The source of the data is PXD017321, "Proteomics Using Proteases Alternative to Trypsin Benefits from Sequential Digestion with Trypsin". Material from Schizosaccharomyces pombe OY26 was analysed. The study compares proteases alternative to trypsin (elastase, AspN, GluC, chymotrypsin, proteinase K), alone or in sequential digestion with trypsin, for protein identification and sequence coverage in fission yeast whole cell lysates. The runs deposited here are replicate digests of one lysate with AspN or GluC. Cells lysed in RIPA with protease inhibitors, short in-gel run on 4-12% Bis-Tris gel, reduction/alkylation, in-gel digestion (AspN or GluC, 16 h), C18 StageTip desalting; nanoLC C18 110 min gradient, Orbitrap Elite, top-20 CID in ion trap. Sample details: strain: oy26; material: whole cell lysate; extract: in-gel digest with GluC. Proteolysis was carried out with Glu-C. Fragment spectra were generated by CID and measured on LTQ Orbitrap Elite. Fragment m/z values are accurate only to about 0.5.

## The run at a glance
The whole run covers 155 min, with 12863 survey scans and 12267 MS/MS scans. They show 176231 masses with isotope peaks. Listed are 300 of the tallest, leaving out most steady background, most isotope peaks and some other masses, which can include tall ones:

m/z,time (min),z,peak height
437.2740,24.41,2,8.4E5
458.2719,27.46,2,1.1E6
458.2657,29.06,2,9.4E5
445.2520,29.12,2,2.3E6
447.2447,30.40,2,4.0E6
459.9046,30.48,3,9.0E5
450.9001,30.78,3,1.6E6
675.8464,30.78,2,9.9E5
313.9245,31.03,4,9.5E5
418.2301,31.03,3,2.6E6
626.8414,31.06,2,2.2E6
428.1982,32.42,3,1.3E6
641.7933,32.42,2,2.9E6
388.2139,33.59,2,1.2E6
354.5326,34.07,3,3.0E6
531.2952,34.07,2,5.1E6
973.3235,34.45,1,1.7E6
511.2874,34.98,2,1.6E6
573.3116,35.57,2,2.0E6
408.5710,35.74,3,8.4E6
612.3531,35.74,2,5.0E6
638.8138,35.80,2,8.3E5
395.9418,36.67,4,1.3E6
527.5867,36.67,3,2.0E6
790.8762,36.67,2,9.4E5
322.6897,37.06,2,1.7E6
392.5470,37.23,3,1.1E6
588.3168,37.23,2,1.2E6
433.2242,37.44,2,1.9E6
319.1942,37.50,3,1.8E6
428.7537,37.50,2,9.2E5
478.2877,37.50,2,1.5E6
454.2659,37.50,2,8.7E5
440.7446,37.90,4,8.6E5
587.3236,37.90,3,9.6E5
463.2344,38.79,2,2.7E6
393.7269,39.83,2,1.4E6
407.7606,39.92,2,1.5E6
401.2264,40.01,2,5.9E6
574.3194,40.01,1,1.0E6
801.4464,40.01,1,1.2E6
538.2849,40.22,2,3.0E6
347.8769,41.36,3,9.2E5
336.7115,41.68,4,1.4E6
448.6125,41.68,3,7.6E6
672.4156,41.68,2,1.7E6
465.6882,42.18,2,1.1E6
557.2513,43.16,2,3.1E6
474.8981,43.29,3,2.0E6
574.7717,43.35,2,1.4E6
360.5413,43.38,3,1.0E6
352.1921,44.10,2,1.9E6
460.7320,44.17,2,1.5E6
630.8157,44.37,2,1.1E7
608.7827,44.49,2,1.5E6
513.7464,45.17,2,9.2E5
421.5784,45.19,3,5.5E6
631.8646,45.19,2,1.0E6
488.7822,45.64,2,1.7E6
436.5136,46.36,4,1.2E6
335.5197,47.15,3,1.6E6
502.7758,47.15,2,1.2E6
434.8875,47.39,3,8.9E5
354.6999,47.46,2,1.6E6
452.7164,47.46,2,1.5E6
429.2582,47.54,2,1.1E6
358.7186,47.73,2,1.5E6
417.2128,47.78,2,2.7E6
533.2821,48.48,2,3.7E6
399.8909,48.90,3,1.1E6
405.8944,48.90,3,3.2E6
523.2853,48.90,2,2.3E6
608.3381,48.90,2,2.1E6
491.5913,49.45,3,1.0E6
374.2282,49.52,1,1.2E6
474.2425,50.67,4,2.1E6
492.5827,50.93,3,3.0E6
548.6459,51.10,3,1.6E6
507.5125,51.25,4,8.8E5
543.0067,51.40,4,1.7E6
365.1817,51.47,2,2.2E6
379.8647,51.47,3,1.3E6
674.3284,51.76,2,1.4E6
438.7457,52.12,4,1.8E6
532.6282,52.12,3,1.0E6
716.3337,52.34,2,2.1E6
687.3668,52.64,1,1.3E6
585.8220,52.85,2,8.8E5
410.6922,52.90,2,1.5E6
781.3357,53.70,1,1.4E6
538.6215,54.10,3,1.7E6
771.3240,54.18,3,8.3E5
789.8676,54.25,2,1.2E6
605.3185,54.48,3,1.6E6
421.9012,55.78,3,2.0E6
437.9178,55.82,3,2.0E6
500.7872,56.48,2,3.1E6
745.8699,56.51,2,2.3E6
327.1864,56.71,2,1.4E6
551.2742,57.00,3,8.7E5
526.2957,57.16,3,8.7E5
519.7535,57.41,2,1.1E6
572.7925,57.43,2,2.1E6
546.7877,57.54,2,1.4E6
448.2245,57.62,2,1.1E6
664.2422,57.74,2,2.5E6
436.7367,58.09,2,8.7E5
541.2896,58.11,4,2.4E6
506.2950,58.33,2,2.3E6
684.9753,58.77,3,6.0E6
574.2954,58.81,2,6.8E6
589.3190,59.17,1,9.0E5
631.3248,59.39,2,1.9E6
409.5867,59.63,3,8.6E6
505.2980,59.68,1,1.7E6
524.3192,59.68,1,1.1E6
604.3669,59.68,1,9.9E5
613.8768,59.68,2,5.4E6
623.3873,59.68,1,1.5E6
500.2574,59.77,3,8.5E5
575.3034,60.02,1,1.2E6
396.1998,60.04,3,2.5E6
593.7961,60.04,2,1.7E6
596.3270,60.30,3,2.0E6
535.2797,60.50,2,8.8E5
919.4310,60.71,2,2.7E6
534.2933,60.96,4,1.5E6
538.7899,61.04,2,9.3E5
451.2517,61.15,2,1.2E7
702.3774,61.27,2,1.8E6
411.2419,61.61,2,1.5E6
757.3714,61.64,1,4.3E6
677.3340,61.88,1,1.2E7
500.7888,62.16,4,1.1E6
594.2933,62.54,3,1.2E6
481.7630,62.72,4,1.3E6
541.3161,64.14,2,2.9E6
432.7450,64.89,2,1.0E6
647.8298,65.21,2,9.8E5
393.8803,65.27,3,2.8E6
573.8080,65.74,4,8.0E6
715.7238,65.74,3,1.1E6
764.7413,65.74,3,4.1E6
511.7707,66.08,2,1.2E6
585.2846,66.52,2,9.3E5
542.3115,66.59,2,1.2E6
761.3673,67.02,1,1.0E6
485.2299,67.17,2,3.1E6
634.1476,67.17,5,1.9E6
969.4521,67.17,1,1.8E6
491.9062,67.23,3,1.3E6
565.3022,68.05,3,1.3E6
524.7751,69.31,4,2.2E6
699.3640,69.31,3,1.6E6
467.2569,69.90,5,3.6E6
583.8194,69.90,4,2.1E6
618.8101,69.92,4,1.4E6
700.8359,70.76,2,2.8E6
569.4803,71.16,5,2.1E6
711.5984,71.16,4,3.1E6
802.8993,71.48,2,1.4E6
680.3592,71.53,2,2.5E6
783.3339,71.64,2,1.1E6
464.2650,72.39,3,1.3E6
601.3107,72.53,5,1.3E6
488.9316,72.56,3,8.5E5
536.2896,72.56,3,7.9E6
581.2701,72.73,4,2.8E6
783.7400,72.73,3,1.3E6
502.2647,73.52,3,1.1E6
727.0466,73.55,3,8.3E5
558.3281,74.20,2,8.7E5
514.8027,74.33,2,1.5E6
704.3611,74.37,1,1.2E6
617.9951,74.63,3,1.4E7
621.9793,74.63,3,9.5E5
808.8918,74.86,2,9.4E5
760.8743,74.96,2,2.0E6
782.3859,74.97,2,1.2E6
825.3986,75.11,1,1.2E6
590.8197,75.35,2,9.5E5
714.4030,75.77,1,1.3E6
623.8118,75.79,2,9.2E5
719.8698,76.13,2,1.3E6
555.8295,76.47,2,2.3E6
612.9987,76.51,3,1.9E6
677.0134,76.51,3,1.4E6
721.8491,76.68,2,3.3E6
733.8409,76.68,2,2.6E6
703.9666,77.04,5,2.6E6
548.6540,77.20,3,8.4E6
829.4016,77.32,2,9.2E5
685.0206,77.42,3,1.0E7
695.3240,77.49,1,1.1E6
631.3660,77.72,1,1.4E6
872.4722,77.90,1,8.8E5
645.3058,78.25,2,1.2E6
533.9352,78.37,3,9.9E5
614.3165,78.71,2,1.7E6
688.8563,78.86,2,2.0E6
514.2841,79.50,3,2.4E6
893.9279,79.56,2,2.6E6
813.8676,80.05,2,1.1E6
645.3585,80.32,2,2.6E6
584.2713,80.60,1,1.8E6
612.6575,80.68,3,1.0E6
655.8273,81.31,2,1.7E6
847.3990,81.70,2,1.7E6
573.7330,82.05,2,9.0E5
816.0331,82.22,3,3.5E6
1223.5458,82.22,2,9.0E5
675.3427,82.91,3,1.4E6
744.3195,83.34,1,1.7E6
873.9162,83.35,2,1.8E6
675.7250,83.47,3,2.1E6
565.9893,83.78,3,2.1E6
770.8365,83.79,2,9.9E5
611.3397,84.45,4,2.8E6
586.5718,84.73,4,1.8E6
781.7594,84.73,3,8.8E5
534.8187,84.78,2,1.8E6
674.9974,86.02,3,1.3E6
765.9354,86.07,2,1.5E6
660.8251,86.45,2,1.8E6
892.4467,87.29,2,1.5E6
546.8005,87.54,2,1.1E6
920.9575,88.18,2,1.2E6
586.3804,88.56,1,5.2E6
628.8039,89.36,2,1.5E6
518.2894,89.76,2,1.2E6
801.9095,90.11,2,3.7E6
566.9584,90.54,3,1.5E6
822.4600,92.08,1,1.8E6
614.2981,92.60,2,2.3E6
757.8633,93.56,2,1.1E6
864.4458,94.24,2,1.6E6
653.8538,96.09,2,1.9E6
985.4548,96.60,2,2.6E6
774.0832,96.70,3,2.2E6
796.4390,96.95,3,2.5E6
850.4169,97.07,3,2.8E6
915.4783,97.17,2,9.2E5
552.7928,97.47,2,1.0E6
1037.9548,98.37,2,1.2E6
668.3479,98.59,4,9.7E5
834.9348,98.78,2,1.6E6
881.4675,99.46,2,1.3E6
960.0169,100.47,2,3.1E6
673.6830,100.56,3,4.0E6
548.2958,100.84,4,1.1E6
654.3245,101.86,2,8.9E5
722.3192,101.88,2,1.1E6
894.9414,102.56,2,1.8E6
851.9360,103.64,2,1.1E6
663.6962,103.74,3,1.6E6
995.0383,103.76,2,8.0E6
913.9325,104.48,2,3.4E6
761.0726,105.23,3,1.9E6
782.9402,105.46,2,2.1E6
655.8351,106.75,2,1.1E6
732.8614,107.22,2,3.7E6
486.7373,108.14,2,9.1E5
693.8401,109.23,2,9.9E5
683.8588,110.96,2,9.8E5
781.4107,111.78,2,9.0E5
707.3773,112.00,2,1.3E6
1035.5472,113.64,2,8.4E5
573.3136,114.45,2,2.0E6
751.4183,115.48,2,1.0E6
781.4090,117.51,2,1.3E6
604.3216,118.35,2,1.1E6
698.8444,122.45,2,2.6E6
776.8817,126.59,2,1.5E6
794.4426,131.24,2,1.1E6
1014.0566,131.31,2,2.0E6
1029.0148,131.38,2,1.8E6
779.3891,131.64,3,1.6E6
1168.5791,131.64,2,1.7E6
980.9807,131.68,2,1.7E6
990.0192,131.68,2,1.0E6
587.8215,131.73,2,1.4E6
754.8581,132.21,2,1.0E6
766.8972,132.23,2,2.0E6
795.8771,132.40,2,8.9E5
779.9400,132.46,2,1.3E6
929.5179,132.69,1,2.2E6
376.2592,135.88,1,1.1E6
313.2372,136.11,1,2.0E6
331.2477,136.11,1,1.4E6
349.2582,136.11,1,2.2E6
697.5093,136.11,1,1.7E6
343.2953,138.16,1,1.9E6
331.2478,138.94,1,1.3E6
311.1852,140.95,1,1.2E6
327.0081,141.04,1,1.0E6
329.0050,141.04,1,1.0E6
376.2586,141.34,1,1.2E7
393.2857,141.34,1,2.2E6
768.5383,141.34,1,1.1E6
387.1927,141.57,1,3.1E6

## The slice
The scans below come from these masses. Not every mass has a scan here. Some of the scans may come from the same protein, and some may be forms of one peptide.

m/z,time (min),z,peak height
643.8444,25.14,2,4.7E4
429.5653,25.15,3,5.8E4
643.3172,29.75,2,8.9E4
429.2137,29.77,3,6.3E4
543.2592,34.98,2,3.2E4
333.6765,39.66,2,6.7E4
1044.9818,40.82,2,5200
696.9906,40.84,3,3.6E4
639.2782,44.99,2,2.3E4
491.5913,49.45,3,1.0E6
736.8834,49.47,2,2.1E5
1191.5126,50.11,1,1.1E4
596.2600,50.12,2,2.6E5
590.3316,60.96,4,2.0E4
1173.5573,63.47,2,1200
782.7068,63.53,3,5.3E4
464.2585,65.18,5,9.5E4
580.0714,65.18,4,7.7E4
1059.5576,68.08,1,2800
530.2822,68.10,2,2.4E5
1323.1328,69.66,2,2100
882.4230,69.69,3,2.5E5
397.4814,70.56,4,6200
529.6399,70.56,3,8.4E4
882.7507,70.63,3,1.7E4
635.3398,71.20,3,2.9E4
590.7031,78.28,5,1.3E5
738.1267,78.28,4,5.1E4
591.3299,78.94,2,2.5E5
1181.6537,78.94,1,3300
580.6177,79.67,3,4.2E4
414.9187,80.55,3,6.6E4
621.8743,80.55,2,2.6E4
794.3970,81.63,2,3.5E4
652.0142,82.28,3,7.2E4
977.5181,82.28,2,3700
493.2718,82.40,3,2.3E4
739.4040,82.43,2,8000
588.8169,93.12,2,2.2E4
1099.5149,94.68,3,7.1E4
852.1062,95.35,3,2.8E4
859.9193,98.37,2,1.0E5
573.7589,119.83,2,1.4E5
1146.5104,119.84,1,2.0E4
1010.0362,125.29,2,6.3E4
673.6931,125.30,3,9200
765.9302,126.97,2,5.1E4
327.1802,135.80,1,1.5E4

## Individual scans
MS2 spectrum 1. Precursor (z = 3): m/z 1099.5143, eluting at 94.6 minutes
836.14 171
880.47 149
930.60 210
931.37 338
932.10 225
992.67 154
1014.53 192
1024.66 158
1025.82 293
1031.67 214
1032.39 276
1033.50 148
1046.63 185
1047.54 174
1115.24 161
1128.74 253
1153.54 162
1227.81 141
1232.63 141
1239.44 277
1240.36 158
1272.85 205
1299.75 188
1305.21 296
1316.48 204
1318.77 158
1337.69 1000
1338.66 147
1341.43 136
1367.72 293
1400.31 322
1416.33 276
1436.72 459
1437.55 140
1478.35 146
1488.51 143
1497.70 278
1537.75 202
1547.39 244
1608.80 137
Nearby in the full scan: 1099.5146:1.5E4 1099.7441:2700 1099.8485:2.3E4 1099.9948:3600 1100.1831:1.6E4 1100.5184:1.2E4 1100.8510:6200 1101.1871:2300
Match: AAAEPSESTSTPTNASSVATPSGTAPTSASLYVGE (60%)
Protein: Polyadenylate-binding protein, cytoplasmic and nuclear (pab1, P31209), if the peptide is right
Fragment assignments: 880.47 b19++; 931.37 b10; 1032.39 b11; 1033.50 b11 isotope; 1128.74 b25-H2O++; 1227.81 b27-H2O++; 1436.72 y15; 1437.55 y15 isotope; 1537.75 y16; 1608.80 y17

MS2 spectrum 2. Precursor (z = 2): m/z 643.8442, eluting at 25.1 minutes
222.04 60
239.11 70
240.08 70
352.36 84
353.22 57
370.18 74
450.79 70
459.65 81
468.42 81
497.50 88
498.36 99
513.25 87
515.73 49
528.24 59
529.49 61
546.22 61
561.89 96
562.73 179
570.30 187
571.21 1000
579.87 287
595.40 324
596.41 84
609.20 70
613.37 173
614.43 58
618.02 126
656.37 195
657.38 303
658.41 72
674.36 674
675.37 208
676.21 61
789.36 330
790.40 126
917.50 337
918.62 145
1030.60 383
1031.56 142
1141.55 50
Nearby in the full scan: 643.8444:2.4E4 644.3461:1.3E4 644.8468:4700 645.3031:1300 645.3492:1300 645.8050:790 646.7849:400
Match: KQIKDQRGANE (99%)
Protein: Mitochondrial import receptor subunit tom22 (tom22, O13813)
Fragment assignments: 239.11 b2-H2O; 240.08 b2-NH3; 352.36 b3-H2O; 370.18 b3; 459.65 y8++; 498.36 b4; 513.25 b9++; 515.73 y9++; 528.24 y5-H2O; 546.22 y5; 570.30 b10++; 579.87 y10++; 595.40 b5-H2O; 613.37 b5; 614.43 b5 isotope; 656.37 y6-H2O; 674.36 y6; 675.37 y6 isotope; 789.36 y7; 790.40 y7 isotope; 917.50 y8; 918.62 y8 isotope; 1030.60 y9; 1031.56 y9 isotope; 1141.55 y10-NH3

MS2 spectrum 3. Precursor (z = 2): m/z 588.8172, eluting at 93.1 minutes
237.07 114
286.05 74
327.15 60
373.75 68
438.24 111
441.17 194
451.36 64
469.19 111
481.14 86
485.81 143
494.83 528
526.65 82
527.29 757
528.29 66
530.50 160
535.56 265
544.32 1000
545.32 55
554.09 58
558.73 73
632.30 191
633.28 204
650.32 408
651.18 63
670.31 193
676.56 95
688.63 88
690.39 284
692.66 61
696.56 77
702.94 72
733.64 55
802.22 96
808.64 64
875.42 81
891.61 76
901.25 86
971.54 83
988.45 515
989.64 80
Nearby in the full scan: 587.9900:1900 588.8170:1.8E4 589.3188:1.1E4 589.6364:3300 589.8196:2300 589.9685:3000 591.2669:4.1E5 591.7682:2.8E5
Match: SVVSNYPQLVA (99%)
Protein: Probable importin subunit beta-4 (kap123, O60100)
Fragment assignments: 286.05 b3; 469.19 b5-H2O; 527.29 y5; 528.29 y5 isotope; 632.30 b6-H2O; 633.28 b6-NH3; 650.32 b6; 651.18 b6 isotope; 690.39 y6; 875.42 b8; 971.54 b9-NH3; 988.45 b9; 989.64 b9 isotope

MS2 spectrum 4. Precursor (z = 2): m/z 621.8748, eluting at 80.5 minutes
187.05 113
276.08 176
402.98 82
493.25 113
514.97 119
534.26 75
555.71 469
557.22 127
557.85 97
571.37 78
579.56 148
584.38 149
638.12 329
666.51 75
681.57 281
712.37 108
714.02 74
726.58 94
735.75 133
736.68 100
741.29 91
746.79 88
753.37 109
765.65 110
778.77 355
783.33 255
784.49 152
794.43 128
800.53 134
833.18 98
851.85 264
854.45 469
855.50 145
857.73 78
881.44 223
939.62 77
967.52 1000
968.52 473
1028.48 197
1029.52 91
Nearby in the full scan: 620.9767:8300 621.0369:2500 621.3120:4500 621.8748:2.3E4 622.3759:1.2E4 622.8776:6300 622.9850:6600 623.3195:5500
Match: TIIDRIAALKE (99%)
Protein: Mitochondrial import receptor subunit tom22 (tom22, O13813)
Fragment assignments: 187.05 a2; 276.08 y2; 514.97 y9++; 712.37 b6; 783.33 b7; 784.49 b7 isotope; 800.53 y7; 854.45 b8; 855.50 b8 isotope; 939.62 a9; 967.52 b9; 968.52 b9 isotope; 1028.48 y9; 1029.52 y9 isotope

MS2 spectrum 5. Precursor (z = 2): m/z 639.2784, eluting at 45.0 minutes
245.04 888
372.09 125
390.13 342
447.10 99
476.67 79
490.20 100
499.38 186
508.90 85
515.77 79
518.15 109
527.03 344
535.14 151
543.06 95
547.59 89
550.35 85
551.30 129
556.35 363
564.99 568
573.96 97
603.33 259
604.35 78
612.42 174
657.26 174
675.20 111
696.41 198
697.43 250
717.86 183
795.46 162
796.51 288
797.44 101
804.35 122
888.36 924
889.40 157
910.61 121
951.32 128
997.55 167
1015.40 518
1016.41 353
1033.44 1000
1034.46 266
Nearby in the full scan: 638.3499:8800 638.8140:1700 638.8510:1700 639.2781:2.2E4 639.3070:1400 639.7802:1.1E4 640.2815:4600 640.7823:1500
Match: SSNTPSTETQPE (90%)
Protein: Polyadenylate-binding protein, cytoplasmic and nuclear (pab1, P31209)
Fragment assignments: 245.04 y2; 372.09 b4-H2O; 390.13 b4; 603.33 y5; 604.35 y5 isotope; 657.26 b7-H2O; 675.20 b7; 804.35 b8; 888.36 y8; 889.40 y8 isotope; 1015.40 b10-H2O; 1016.41 b10-H2O isotope; 1033.44 b10; 1034.46 b10 isotope

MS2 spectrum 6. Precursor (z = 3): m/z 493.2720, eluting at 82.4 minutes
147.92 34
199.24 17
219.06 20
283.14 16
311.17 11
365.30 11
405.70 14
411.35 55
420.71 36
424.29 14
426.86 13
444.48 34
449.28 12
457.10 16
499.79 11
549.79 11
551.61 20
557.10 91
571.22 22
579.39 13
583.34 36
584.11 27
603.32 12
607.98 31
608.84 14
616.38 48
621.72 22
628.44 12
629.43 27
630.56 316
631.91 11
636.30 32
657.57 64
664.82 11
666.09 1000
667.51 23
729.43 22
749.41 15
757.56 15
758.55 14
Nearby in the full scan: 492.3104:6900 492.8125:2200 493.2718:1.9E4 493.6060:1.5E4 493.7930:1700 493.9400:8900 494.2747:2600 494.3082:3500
Match: KTVATDILRNFAE (99%)
Protein: Probable importin subunit beta-4 (kap123, O60100)
Fragment assignments: 147.92 y1; 557.10 b10++; 616.38 b6; 630.56 b11++; 636.30 y5; 666.09 b12++; 729.43 b7; 749.41 y6

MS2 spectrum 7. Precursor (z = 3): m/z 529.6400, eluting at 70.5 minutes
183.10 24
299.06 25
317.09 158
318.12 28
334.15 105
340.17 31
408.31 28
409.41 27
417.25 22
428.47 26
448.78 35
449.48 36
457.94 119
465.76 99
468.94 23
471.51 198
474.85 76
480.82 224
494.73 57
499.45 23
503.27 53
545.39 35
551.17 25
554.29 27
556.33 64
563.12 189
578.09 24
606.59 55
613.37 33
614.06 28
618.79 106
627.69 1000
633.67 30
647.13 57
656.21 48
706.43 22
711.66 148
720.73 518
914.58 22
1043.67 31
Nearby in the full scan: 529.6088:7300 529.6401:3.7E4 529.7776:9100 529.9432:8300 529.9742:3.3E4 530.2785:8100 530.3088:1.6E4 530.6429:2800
Match: RIFKAAKVPIEWE (99%)
Protein: Isocitrate dehydrogenase [NAD] subunit 2, mitochondrial (idh2, Q9USP8)
Fragment assignments: 317.09 y2-NH3; 334.15 y2; 408.31 b7++; 417.25 b3; 457.94 b8++; 480.82 b12+++; 545.39 b4; 563.12 b10++; 618.79 b11-H2O++ or b11-NH3++; 627.69 b11++; 711.66 b12-H2O++; 720.73 b12++; 914.58 b8

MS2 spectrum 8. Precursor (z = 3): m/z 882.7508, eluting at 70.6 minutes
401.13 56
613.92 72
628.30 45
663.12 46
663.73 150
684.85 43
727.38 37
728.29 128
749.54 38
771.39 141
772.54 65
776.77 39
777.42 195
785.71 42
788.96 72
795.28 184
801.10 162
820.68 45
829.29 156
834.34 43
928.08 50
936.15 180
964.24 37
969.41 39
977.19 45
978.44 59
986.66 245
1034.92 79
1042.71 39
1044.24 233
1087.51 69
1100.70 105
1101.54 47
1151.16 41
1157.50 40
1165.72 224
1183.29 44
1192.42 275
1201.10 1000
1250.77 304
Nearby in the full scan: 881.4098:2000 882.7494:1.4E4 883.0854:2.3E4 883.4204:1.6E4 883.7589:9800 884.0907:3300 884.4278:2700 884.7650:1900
Match: PSTDLKKQADAAVESDVN(deam)TNNEAVE (45%) / PSTDLKKQADAAVESDVNTNN(deam)EAVE (15%) / PSTDLKKQADAAVESDVNTN(deam)NEAVE (10%) / PSTDLKKQ(deam)ADAAVESDVNTNNEAVE (5%)
Protein: Polyadenylate-binding protein, cytoplasmic and nuclear (pab1, P31209), if the peptide is right
Fragment assignments for the leading candidate: 401.13 b4; 613.92 b12++; 663.73 b13++; 728.29 b14++ or b21-H2O+++; 749.54 y21+++; 771.39 b15++; 777.42 b22+++; 801.10 b23+++; 829.29 b16++; 936.15 b18++; 969.41 b9; 986.66 b19++; 1087.51 y10-H2O; 1100.70 b21++; 1192.42 y11

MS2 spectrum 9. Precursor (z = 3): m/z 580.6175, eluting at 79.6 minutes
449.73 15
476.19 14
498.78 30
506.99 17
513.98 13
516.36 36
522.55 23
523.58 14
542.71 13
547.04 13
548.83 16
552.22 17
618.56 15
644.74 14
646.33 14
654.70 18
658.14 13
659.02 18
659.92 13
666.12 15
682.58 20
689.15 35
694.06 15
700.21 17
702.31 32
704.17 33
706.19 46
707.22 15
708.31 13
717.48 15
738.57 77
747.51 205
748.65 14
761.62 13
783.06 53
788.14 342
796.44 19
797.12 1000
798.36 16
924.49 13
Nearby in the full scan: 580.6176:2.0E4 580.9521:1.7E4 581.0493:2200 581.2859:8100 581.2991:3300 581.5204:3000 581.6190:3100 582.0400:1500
Match: LGNAKGYGFVHFDSVE (65%)
Protein: Polyadenylate-binding protein, cytoplasmic and nuclear (pab1, P31209), if the peptide is right
Fragment assignments: 498.78 b14+++; 738.57 b14-H2O++; 747.51 b14++; 788.14 b15-H2O++; 797.12 b15++

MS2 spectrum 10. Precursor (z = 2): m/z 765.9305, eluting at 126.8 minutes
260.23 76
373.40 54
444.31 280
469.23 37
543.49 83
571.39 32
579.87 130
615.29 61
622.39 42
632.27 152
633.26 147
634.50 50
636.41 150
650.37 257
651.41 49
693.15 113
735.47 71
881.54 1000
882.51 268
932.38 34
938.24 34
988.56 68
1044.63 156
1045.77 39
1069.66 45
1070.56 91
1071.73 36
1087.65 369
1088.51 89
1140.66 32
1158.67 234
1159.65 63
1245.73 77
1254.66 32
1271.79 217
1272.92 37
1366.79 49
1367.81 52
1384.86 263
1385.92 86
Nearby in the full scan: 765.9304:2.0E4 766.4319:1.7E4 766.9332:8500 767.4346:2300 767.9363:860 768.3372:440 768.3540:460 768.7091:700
Relative to scan 3, the neutral mass is about 354.23 Da heavier. Recurring here: scan 3's b6 and b9. Shifted by that mass: scan 3's y5 to 881.54 (y8 here), y6 to 1044.63 (y9 here).
Match: SVVSNYPQLVALLQ (98%)
Protein: Probable importin subunit beta-4 (kap123, O60100)
Fragment assignments: 260.23 y2; 444.31 y4; 469.23 b5-H2O; 543.49 y5; 622.39 a6; 632.27 b6-H2O; 650.37 b6; 651.41 b6 isotope; 881.54 y8; 882.51 y8 isotope; 988.56 b9; 1044.63 y9; 1045.77 y9 isotope; 1069.66 b10-H2O; 1070.56 b10-NH3; 1071.73 b10-NH3 isotope; 1087.65 b10; 1088.51 b10 isotope; 1158.67 y10 or b11; 1245.73 y11; 1254.66 b12-NH3; 1271.79 b12; 1272.92 b12 isotope; 1366.79 b13-H2O; 1367.81 b13-NH3; 1384.86 b13; 1385.92 b13 isotope

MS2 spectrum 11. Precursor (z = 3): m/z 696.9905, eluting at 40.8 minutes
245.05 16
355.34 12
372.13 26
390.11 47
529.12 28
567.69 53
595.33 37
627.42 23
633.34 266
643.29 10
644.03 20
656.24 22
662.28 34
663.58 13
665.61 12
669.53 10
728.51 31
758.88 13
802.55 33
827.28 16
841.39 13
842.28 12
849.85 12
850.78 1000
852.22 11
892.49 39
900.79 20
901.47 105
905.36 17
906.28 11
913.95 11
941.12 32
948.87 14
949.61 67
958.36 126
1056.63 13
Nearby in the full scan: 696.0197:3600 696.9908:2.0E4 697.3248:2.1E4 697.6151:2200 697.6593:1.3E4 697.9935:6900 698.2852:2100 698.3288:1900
Match: SSNTPSTETQPEKKAEEPE (90%)
Protein: Polyadenylate-binding protein, cytoplasmic and nuclear (pab1, P31209)
Fragment assignments: 372.13 b4-H2O; 390.11 b4; 633.34 y17-H2O+++ or y17-NH3+++; 850.78 y15++; 900.79 y16++; 905.36 b9; 906.28 b9 isotope; 958.36 y17++

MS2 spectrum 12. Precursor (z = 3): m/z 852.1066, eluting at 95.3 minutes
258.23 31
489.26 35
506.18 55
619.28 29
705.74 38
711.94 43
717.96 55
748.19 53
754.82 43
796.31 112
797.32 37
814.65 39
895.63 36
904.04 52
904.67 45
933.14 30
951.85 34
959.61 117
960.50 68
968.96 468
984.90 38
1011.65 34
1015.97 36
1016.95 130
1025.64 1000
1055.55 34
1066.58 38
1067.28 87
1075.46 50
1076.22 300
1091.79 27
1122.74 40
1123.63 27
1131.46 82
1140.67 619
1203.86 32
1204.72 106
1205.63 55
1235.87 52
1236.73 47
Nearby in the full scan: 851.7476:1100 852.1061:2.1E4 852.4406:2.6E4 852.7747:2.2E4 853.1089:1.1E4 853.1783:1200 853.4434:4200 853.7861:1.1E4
Match: ALKANFTNVYIKNLDTEITEQE (90%)
Protein: Polyadenylate-binding protein, cytoplasmic and nuclear (pab1, P31209)
Fragment assignments: 258.23 y2-H2O; 489.26 y4-NH3; 506.18 y4; 619.28 y5; 796.31 b14++; 904.04 b16++; 959.61 b9; 960.50 b9 isotope; 968.96 b17++; 1016.95 b18-NH3++; 1122.74 b10; 1123.63 b10 isotope; 1131.46 b20-H2O++; 1235.87 b11; 1236.73 b11 isotope

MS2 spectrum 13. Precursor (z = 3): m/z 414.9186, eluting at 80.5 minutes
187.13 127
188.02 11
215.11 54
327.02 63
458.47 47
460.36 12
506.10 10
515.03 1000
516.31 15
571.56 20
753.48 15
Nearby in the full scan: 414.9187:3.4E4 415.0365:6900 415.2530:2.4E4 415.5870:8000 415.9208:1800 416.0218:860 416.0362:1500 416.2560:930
Match: TIIDRIAALKE (90%)
Protein: Mitochondrial import receptor subunit tom22 (tom22, O13813)
Fragment assignments: 187.13 a2; 215.11 b2; 458.47 y8++; 460.36 y4; 515.03 y9++

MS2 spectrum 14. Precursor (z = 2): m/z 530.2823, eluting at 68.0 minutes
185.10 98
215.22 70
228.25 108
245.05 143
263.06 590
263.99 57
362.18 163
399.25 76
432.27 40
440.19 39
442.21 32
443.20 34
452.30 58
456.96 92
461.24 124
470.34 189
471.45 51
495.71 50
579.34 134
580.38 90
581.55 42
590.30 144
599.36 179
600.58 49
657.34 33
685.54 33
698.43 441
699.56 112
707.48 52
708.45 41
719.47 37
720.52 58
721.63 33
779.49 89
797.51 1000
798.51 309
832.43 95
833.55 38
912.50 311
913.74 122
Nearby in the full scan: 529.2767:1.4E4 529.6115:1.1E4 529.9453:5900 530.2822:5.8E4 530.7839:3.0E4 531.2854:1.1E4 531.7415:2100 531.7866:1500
Match: VKLEEVVDE (99%)
Protein: Mitochondrial import receptor subunit tom22 (tom22, O13813)
Fragment assignments: 228.25 b2; 245.05 y2-H2O; 263.06 y2; 362.18 y3; 399.25 b7++; 443.20 y4-H2O; 452.30 b4-H2O; 456.96 b8++; 461.24 y4; 470.34 b4; 471.45 b4 isotope; 590.30 y5; 599.36 b5; 698.43 b6; 699.56 b6 isotope; 719.47 y6; 779.49 b7-H2O; 797.51 b7; 798.51 b7 isotope; 832.43 y7; 833.55 y7 isotope; 912.50 b8

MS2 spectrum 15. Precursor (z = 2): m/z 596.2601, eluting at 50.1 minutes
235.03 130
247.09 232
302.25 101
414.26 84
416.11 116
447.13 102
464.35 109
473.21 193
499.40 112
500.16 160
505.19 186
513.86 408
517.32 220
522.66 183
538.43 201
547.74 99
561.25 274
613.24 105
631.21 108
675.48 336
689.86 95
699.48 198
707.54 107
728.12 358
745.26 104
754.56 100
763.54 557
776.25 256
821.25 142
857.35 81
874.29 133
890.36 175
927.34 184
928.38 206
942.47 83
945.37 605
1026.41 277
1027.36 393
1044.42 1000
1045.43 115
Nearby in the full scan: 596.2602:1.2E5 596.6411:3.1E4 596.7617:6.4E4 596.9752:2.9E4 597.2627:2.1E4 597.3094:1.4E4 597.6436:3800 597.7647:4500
Match: SDVNTNNEAVE (99%)
Protein: Polyadenylate-binding protein, cytoplasmic and nuclear (pab1, P31209)
Fragment assignments: 247.09 y2; 302.25 b3; 416.11 b4; 447.13 y4; 500.16 b5-NH3; 517.32 b5; 561.25 y5; 613.24 b6-H2O; 631.21 b6; 675.48 y6; 745.26 b7; 776.25 y7; 857.35 b8-NH3; 874.29 b8; 890.36 y8; 927.34 b9-H2O; 928.38 b9-NH3; 945.37 b9; 1026.41 b10-H2O; 1027.36 b10-NH3; 1044.42 b10; 1045.43 b10 isotope

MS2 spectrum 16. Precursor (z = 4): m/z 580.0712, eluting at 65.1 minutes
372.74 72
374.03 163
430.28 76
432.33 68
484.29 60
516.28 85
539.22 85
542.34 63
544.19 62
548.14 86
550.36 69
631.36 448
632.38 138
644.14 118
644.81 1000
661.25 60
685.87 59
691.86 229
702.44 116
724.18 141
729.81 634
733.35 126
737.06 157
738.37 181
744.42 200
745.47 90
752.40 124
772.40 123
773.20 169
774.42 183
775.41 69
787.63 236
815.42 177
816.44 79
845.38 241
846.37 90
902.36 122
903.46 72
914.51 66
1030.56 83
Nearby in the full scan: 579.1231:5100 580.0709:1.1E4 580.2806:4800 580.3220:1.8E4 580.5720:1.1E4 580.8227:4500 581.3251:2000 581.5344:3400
Match: MNQRMLAGKPLYVALAQRKE (99%)
Protein: Polyadenylate-binding protein, cytoplasmic and nuclear (pab1, P31209)
Fragment assignments: 372.74 y6++; 374.03 b3; 432.33 y3; 539.22 y9++; 542.34 y4-H2O; 631.36 y5; 632.38 y5 isotope; 644.81 y11++; 661.25 b5; 702.44 b12++; 729.81 y19+++; 737.06 y13++; 744.42 y6; 745.47 y6 isotope; 772.40 y14++; 774.42 b6; 775.41 b6 isotope; 787.63 b14++; 815.42 y7; 816.44 y7 isotope; 845.38 b7; 846.37 b7 isotope; 902.36 b8; 903.46 b8 isotope; 914.51 y8; 1030.56 b9

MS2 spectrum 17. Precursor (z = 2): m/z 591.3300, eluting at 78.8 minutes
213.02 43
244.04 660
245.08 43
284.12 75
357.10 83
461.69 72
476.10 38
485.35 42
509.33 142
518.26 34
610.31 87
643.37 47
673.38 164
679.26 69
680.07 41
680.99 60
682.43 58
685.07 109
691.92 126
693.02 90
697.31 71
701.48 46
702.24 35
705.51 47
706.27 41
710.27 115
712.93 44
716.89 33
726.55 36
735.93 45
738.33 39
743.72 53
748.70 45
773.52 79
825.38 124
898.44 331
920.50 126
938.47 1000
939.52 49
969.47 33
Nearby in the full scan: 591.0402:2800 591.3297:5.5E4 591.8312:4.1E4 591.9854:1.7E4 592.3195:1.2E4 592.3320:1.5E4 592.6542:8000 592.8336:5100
Match: VIAPGATSGALPQ (99%)
Protein: Mitochondrial import receptor subunit tom22 (tom22, O13813)
Fragment assignments: 213.02 b2; 244.04 y2; 284.12 b3; 357.10 y3; 485.35 y5; 509.33 b6; 610.31 b7; 673.38 y7; 679.26 b8-H2O; 697.31 b8; 825.38 b10; 898.44 y10; 920.50 b11-H2O; 938.47 b11; 939.52 b11 isotope; 969.47 y11

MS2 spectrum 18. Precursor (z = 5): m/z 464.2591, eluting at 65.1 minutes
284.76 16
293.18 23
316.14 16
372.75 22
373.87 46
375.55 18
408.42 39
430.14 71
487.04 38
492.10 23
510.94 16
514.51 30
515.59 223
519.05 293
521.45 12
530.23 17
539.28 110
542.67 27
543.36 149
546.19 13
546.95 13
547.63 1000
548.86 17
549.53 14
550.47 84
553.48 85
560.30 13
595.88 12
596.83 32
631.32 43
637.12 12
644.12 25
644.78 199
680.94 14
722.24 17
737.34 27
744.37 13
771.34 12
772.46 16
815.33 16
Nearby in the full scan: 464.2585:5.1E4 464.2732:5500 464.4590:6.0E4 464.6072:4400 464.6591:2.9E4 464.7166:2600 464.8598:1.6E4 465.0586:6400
The same neutral mass as scan 16, in a different charge state and at about the same time. Recurring here: that scan's y5, y6++, y9++ and y11++.
Match: MNQRMLAGKPLYVALAQRKE (99%)
Protein: Polyadenylate-binding protein, cytoplasmic and nuclear (pab1, P31209)
Fragment assignments: 372.75 y6++; 430.14 y11+++; 515.59 y14+++ or b9++; 539.28 y9++; 543.36 y4-NH3; 596.83 y16+++; 631.32 y5; 644.78 y11++

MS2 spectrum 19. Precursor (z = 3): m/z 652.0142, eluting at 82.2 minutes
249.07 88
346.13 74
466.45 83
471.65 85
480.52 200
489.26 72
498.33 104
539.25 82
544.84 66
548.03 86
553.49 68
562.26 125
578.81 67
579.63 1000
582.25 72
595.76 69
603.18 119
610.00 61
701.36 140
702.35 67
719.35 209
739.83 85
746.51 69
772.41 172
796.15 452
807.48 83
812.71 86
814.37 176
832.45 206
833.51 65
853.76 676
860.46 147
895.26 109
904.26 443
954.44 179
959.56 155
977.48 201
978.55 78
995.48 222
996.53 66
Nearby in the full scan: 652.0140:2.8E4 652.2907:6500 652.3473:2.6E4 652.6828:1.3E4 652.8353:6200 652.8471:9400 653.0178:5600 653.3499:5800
Relative to scan 12, the neutral mass is about 600.28 Da lighter. Shared peaks include scan 12's b9, b14++ and b16++.
Match: ALKANFTNVYIKNLDTE (99%)
Protein: Polyadenylate-binding protein, cytoplasmic and nuclear (pab1, P31209)
Fragment assignments: 249.07 y2; 346.13 y3-H2O; 480.52 b9++; 489.26 y8-H2O++; 498.33 b5; 539.25 y9-NH3++ or y9-H2O++; 548.03 y9++; 562.26 b10++; 595.76 y10-H2O++; 603.18 b16+++; 701.36 y6-H2O; 719.35 y6; 739.83 b13++; 746.51 b7; 796.15 b14++; 814.37 y7-H2O; 832.45 y7; 833.51 y7 isotope; 853.76 b15++; 860.46 b8; 904.26 b16++; 959.56 b9; 977.48 y8-H2O; 978.55 y8-H2O isotope; 995.48 y8; 996.53 y8 isotope

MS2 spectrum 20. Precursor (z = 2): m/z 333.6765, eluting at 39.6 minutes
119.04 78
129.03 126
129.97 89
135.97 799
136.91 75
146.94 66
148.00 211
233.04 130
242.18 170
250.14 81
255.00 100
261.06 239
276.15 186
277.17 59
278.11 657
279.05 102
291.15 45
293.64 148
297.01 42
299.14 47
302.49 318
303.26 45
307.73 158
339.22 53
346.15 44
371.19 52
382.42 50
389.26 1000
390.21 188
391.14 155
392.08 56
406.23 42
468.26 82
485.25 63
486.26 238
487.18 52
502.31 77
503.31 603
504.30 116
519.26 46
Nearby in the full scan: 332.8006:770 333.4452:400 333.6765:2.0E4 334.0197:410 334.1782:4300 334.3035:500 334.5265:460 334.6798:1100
Match: not identified

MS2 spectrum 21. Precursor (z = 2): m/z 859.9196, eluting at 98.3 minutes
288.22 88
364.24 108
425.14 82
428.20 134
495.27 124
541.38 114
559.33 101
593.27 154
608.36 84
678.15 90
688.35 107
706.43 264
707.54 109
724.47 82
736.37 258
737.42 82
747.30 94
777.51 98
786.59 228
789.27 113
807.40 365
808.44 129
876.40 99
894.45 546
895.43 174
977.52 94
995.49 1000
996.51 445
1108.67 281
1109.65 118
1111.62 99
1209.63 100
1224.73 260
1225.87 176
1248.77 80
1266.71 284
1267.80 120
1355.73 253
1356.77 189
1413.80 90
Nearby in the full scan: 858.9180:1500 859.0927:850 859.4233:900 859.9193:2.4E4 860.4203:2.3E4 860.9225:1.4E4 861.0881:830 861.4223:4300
Match: FSAFGTITSAKIMTDE (99%)
Protein: Polyadenylate-binding protein, cytoplasmic and nuclear (pab1, P31209)
Fragment assignments: 288.22 b3-H2O; 364.24 y3; 495.27 y4; 593.27 b6-H2O; 608.36 y5; 706.43 b7-H2O; 724.47 b7; 736.37 y6; 737.42 y6 isotope; 777.51 y15-H2O++ or b15-H2O++; 786.59 y15++ or b15++; 807.40 y7; 808.44 y7 isotope; 876.40 y8-H2O; 894.45 y8; 895.43 y8 isotope; 977.52 y9-H2O; 995.49 y9; 996.51 y9 isotope; 1108.67 y10; 1109.65 y10 isotope; 1111.62 b11; 1209.63 y11; 1224.73 b12; 1225.87 b12 isotope; 1266.71 y12; 1267.80 y12 isotope; 1355.73 b13; 1356.77 b13 isotope; 1413.80 y13

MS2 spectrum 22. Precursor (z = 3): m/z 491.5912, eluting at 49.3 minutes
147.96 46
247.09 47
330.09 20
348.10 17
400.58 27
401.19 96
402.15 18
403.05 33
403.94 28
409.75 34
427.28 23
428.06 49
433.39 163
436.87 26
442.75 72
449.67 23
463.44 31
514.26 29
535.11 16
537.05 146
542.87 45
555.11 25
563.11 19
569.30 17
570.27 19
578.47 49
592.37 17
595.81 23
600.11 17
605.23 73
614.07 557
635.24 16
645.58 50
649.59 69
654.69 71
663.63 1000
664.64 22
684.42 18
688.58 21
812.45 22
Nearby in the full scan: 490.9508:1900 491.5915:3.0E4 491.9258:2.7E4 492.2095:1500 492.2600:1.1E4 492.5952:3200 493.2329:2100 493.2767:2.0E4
Match: PSTDLKKQADAAVE (99%)
Protein: Polyadenylate-binding protein, cytoplasmic and nuclear (pab1, P31209)
Fragment assignments: 147.96 y1; 247.09 y2; 401.19 b4; 402.15 b4 isotope; 449.67 b8++; 514.26 b5; 537.05 y10++; 542.87 b10++; 578.47 b11++; 614.07 b12++; 663.63 b13++; 688.58 y13++

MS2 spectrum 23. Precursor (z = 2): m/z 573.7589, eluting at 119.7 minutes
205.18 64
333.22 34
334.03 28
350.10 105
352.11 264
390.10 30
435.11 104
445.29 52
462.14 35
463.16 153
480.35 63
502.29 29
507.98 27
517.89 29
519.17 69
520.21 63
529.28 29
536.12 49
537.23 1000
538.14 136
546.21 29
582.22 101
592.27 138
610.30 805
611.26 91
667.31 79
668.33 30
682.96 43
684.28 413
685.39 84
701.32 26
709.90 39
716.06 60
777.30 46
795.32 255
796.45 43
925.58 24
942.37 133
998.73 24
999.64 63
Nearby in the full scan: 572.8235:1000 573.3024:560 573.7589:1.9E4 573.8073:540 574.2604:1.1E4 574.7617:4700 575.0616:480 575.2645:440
Match: FSDLFGQFGE (99%)
Protein: Polyadenylate-binding protein, cytoplasmic and nuclear (pab1, P31209)
Fragment assignments: 205.18 y2; 350.10 b3; 352.11 y3; 435.11 a4; 445.29 b4-H2O; 462.14 y4-H2O; 463.16 b4 or y4-NH3; 480.35 y4; 519.17 y5-H2O; 537.23 y5; 538.14 y5 isotope; 582.22 a5; 592.27 b5-H2O; 610.30 b5; 611.26 b5 isotope; 684.28 y6; 685.39 y6 isotope; 777.30 b7-H2O; 795.32 b7; 796.45 b7 isotope; 942.37 b8

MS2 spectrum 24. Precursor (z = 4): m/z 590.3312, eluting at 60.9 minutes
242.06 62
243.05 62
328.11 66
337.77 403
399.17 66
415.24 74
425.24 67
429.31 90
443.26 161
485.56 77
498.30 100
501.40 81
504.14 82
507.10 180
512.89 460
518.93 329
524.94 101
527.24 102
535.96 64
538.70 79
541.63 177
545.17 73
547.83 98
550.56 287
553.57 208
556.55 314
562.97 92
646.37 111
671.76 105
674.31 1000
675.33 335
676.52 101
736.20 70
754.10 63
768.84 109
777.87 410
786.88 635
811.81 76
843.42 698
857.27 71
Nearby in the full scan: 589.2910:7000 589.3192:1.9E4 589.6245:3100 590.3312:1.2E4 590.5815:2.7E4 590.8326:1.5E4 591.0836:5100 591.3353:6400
Match: RVKVYPILKNGTTTIPDDAKE (90%)
Protein: Isocitrate dehydrogenase [NAD] subunit 2, mitochondrial (idh2, Q9USP8)
Fragment assignments: 242.06 b4++; 337.77 y6++; 524.94 b14+++; 646.37 b5; 674.31 y6; 675.33 y6 isotope; 736.20 b13++; 786.88 b14++; 843.42 b15++; 857.27 y16++

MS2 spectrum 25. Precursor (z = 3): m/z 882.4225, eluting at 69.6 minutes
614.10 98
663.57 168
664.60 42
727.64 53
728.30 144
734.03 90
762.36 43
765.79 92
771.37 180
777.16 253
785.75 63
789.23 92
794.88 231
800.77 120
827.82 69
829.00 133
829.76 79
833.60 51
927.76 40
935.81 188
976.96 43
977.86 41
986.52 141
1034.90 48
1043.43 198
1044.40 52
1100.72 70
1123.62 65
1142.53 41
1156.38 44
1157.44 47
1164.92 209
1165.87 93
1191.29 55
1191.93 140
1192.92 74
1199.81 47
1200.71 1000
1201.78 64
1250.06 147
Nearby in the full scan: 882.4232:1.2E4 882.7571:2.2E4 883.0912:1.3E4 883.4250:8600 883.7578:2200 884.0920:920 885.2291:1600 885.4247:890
Against scan 22, this peptide measures about 1172.49 Da heavier. Shared peaks include that scan's b12++ and b13++. Shifted by that mass, divided by the ion's charge: that scan's b11++ to 1164.92 (b22++ here).
Match: PSTDLKKQADAAVESDVNTNNEAVE (90%)
Protein: Polyadenylate-binding protein, cytoplasmic and nuclear (pab1, P31209)
Fragment assignments: 614.10 b12++; 663.57 b13++; 734.03 b21+++; 771.37 b15++; 800.77 b23+++; 829.00 b16++; 935.81 b18++; 1043.43 b20++; 1164.92 b22++; 1250.06 b24++

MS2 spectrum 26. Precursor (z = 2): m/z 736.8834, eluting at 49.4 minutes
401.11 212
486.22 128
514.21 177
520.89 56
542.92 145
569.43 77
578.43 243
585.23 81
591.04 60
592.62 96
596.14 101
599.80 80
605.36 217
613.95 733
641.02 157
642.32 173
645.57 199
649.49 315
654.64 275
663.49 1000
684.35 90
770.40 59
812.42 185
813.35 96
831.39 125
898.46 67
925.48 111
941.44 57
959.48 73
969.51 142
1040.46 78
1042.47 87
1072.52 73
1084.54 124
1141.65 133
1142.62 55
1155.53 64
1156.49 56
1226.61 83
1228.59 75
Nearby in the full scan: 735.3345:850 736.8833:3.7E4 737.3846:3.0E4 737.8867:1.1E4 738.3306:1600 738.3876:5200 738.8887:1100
Same neutral mass as scan 22, at another charge and at about the same time. The peaks in common include that scan's b4, b5, b10++, b11++, b12++ and b13++.
Match: PSTDLKKQADAAVE (99%)
Protein: Polyadenylate-binding protein, cytoplasmic and nuclear (pab1, P31209)
Fragment assignments: 401.11 b4; 486.22 a5 or y5-H2O; 514.21 b5; 542.92 b10++; 578.43 b11++; 613.95 b12++; 642.32 b6; 663.49 b13++; 770.40 b7; 831.39 y8; 898.46 b8; 941.44 y9-H2O; 959.48 y9; 969.51 b9; 1072.52 y10; 1084.54 b10; 1155.53 b11; 1156.49 b11 isotope; 1226.61 b12

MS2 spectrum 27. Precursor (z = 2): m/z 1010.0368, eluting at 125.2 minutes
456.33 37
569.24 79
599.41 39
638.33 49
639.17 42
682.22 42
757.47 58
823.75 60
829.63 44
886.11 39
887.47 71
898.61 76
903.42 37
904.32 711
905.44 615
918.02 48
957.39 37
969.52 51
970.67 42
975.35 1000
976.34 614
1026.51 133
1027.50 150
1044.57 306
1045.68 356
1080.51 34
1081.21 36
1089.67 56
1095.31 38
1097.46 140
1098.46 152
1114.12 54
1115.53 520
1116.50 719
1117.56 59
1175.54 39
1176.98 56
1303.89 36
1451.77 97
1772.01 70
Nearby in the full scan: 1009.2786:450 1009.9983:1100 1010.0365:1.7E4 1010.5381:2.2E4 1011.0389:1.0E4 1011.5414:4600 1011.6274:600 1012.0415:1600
Match: LTQLLFQSIAPDTTQITE (90%)
Protein: Probable importin subunit beta-4 (kap123, O60100)
Fragment assignments: 456.33 b4; 569.24 b5; 903.42 a8; 904.32 y8; 957.39 y9-H2O; 975.35 y9; 976.34 y9 isotope; 1026.51 b9-H2O; 1027.50 b9-NH3; 1044.57 b9; 1097.46 b10-H2O; 1098.46 b10-NH3; 1115.53 b10; 1175.54 y11

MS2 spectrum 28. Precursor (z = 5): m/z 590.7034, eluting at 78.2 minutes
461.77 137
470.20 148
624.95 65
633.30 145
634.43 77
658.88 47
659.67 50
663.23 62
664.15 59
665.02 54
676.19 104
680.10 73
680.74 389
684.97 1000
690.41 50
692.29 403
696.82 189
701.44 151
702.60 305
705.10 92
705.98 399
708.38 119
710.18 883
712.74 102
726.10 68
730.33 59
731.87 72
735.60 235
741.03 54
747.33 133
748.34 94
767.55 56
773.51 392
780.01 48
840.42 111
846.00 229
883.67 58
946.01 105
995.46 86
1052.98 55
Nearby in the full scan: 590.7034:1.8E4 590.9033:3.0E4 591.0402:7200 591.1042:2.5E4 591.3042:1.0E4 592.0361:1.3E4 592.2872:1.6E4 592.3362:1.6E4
Match: ITSLSLVKDQNDKPRGFGFVNYANHE (90%)
Protein: Polyadenylate-binding protein, cytoplasmic and nuclear (pab1, P31209)
Fragment assignments: 470.20 y4; 633.30 y5; 634.43 y5 isotope; 705.98 y12++; 730.33 y6-NH3; 747.33 y6; 846.00 y22+++

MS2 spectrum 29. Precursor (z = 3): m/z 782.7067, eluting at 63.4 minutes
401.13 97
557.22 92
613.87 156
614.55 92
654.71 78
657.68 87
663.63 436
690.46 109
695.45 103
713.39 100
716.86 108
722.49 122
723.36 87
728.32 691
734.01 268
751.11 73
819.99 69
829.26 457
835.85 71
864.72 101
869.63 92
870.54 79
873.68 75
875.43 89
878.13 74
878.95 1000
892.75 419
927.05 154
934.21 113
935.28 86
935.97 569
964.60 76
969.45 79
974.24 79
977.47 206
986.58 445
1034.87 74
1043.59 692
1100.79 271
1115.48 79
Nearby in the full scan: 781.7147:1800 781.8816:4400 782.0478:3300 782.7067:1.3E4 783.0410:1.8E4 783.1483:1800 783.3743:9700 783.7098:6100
Relative to scan 25, the neutral mass is about 299.15 Da lighter. Shared peaks include scan 25's b12++, b13++, b16++ and b21+++.
Match: PSTDLKKQADAAVESDVNTNNE (90%)
Protein: Polyadenylate-binding protein, cytoplasmic and nuclear (pab1, P31209)
Fragment assignments: 401.13 b4; 613.87 b12++; 654.71 b13-H2O++; 663.63 b13++; 690.46 y6; 728.32 b14++; 734.01 b21+++; 819.99 b16-H2O++; 829.26 b16++; 869.63 b17-H2O++; 875.43 y8-NH3; 892.75 y8; 964.60 y18-H2O++; 969.45 b9

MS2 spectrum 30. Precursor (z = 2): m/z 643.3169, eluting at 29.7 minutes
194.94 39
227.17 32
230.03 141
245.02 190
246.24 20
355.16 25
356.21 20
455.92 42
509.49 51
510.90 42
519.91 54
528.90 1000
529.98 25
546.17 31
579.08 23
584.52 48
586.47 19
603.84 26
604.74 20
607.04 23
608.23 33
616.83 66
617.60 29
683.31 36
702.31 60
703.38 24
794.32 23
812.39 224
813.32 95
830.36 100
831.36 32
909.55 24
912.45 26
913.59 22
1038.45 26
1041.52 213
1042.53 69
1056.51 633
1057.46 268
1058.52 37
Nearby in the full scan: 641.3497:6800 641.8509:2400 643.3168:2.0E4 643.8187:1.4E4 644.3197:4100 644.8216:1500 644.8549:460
Match: TQPEKKAEEPE (99%)
Protein: Polyadenylate-binding protein, cytoplasmic and nuclear (pab1, P31209)
Fragment assignments: 230.03 b2; 245.02 y2; 528.90 y9++; 702.31 y6; 703.38 y6 isotope; 812.39 y7-H2O; 830.36 y7; 831.36 y7 isotope; 912.45 b8; 1038.45 y9-H2O; 1041.52 b9; 1042.53 b9 isotope; 1056.51 y9; 1057.46 y9 isotope

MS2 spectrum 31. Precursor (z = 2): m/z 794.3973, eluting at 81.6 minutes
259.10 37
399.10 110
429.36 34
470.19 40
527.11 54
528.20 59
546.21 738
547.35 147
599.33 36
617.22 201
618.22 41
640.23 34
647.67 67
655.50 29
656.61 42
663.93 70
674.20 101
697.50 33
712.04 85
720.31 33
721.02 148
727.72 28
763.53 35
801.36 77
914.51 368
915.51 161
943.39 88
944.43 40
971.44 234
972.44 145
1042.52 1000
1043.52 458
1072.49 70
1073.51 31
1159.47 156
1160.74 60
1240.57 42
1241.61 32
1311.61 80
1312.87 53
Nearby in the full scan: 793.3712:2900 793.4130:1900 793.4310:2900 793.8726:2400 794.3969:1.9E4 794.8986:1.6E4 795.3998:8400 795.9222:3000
Match: SDILSERIGAPTAEE (99%)
Protein: Probable importin subunit beta-4 (kap123, O60100)
Fragment assignments: 259.10 y2-H2O; 429.36 b4; 528.20 y5-H2O; 546.21 y5; 547.35 y5 isotope; 599.33 y6-H2O; 617.22 y6; 618.22 y6 isotope; 674.20 y7; 712.04 b14-H2O++; 721.02 b14++; 801.36 b7; 914.51 b8; 915.51 b8 isotope; 943.39 y9; 944.43 y9 isotope; 971.44 b9; 972.44 b9 isotope; 1042.52 b10; 1043.52 b10 isotope; 1072.49 y10; 1073.51 y10 isotope; 1159.47 y11; 1240.57 b12; 1241.61 b12 isotope; 1311.61 b13

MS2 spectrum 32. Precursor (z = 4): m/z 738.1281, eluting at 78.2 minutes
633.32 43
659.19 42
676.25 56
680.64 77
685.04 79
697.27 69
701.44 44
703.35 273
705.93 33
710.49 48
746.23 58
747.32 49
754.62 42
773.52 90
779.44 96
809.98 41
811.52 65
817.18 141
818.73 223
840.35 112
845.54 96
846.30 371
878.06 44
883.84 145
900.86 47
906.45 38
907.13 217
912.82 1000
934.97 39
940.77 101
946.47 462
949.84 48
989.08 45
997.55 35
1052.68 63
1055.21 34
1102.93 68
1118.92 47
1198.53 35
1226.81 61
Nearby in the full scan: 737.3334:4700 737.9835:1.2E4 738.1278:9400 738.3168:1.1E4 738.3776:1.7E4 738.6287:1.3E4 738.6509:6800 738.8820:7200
Match: ITSLSLVKDQNDKPRGFGFVNYANHE (98%)
Protein: Polyadenylate-binding protein, cytoplasmic and nuclear (pab1, P31209)
Fragment assignments: 633.32 y5; 703.35 y18+++; 754.62 y13++; 779.44 y20+++; 817.18 y21+++; 818.73 y14++; 846.30 y7; 912.82 y24+++; 946.47 y25+++; 1052.68 b19++

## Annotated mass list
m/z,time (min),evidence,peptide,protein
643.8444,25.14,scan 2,KQIKDQRGANE,tom22
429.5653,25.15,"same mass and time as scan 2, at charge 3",KQIKDQRGANE,tom22
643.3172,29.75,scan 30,TQPEKKAEEPE,pab1
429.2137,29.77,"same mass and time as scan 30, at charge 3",TQPEKKAEEPE,pab1
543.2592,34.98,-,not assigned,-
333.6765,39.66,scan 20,not assigned,-
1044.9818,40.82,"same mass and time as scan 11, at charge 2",SSNTPSTETQPEKKAEEPE,pab1
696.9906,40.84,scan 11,SSNTPSTETQPEKKAEEPE,pab1
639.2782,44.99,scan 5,SSNTPSTETQPE,pab1
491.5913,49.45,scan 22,PSTDLKKQADAAVE,pab1
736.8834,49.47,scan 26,PSTDLKKQADAAVE,pab1
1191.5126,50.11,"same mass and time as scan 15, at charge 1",SDVNTNNEAVE,pab1
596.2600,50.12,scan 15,SDVNTNNEAVE,pab1
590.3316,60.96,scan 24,RVKVYPILKNGTTTIPDDAKE,idh2
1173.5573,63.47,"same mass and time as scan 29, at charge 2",PSTDLKKQADAAVESDVNTNNE,pab1
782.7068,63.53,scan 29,PSTDLKKQADAAVESDVNTNNE,pab1
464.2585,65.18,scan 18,MNQRMLAGKPLYVALAQRKE,pab1
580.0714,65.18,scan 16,MNQRMLAGKPLYVALAQRKE,pab1
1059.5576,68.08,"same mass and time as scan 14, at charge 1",VKLEEVVDE,tom22
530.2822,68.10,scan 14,VKLEEVVDE,tom22
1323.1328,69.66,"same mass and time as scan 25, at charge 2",PSTDLKKQADAAVESDVNTNNEAVE,pab1
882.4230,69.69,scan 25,PSTDLKKQADAAVESDVNTNNEAVE,pab1
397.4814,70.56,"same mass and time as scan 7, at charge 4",RIFKAAKVPIEWE,idh2
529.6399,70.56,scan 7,RIFKAAKVPIEWE,idh2
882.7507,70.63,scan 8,PSTDLKKQADAAVESDVN(deam)TNNEAVE (only a guess),"pab1, if the peptide is right"
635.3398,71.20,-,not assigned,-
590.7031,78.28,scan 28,ITSLSLVKDQNDKPRGFGFVNYANHE,pab1
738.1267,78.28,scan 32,ITSLSLVKDQNDKPRGFGFVNYANHE,pab1
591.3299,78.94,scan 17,VIAPGATSGALPQ,tom22
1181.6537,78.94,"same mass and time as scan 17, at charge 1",VIAPGATSGALPQ,tom22
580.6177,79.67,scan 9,LGNAKGYGFVHFDSVE (uncertain),"pab1, if the peptide is right"
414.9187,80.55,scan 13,TIIDRIAALKE,tom22
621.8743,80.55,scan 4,TIIDRIAALKE,tom22
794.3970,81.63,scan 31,SDILSERIGAPTAEE,kap123
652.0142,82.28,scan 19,ALKANFTNVYIKNLDTE,pab1
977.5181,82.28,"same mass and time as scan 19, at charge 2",ALKANFTNVYIKNLDTE,pab1
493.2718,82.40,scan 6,KTVATDILRNFAE,kap123
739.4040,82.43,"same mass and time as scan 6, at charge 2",KTVATDILRNFAE,kap123
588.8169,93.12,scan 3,SVVSNYPQLVA,kap123
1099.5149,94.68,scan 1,AAAEPSESTSTPTNASSVATPSGTAPTSASLYVGE (uncertain),"pab1, if the peptide is right"
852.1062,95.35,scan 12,ALKANFTNVYIKNLDTEITEQE,pab1
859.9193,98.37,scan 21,FSAFGTITSAKIMTDE,pab1
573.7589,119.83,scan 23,FSDLFGQFGE,pab1
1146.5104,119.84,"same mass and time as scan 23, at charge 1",FSDLFGQFGE,pab1
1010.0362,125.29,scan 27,LTQLLFQSIAPDTTQITE,kap123
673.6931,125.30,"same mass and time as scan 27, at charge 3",LTQLLFQSIAPDTTQITE,kap123
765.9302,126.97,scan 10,SVVSNYPQLVALLQ,kap123
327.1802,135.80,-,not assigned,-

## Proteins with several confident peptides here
- Scans 2, 4, 13, 14 and 17: 4 peptides of Mitochondrial import receptor subunit tom22 (tom22, O13813). These scans cover residues 2-10, 50-60 and 121-144 of its 144 residues.
- Scans 3, 6, 10, 27 and 31: 5 peptides of Probable importin subunit beta-4 (kap123, O60100). These scans cover residues 9-26, 609-623, 755-767 and 1054-1067 of its 1067 residues.
- Scans 5, 11, 12, 15, 16, 18, 19, 21, 22, 23, 25, 26, 28, 29, 30 and 32: 13 peptides of Polyadenylate-binding protein, cytoplasmic and nuclear (pab1, P31209). These scans cover residues 2-26, 33-51, 255-312, 384-399 and 424-443 of its 653 residues. Scans 1, 8 and 9 may belong here too.
- Scans 7 and 24: 2 peptides of Isocitrate dehydrogenase [NAD] subunit 2, mitochondrial (idh2, Q9USP8). These scans cover residues 67-100 of its 379 residues.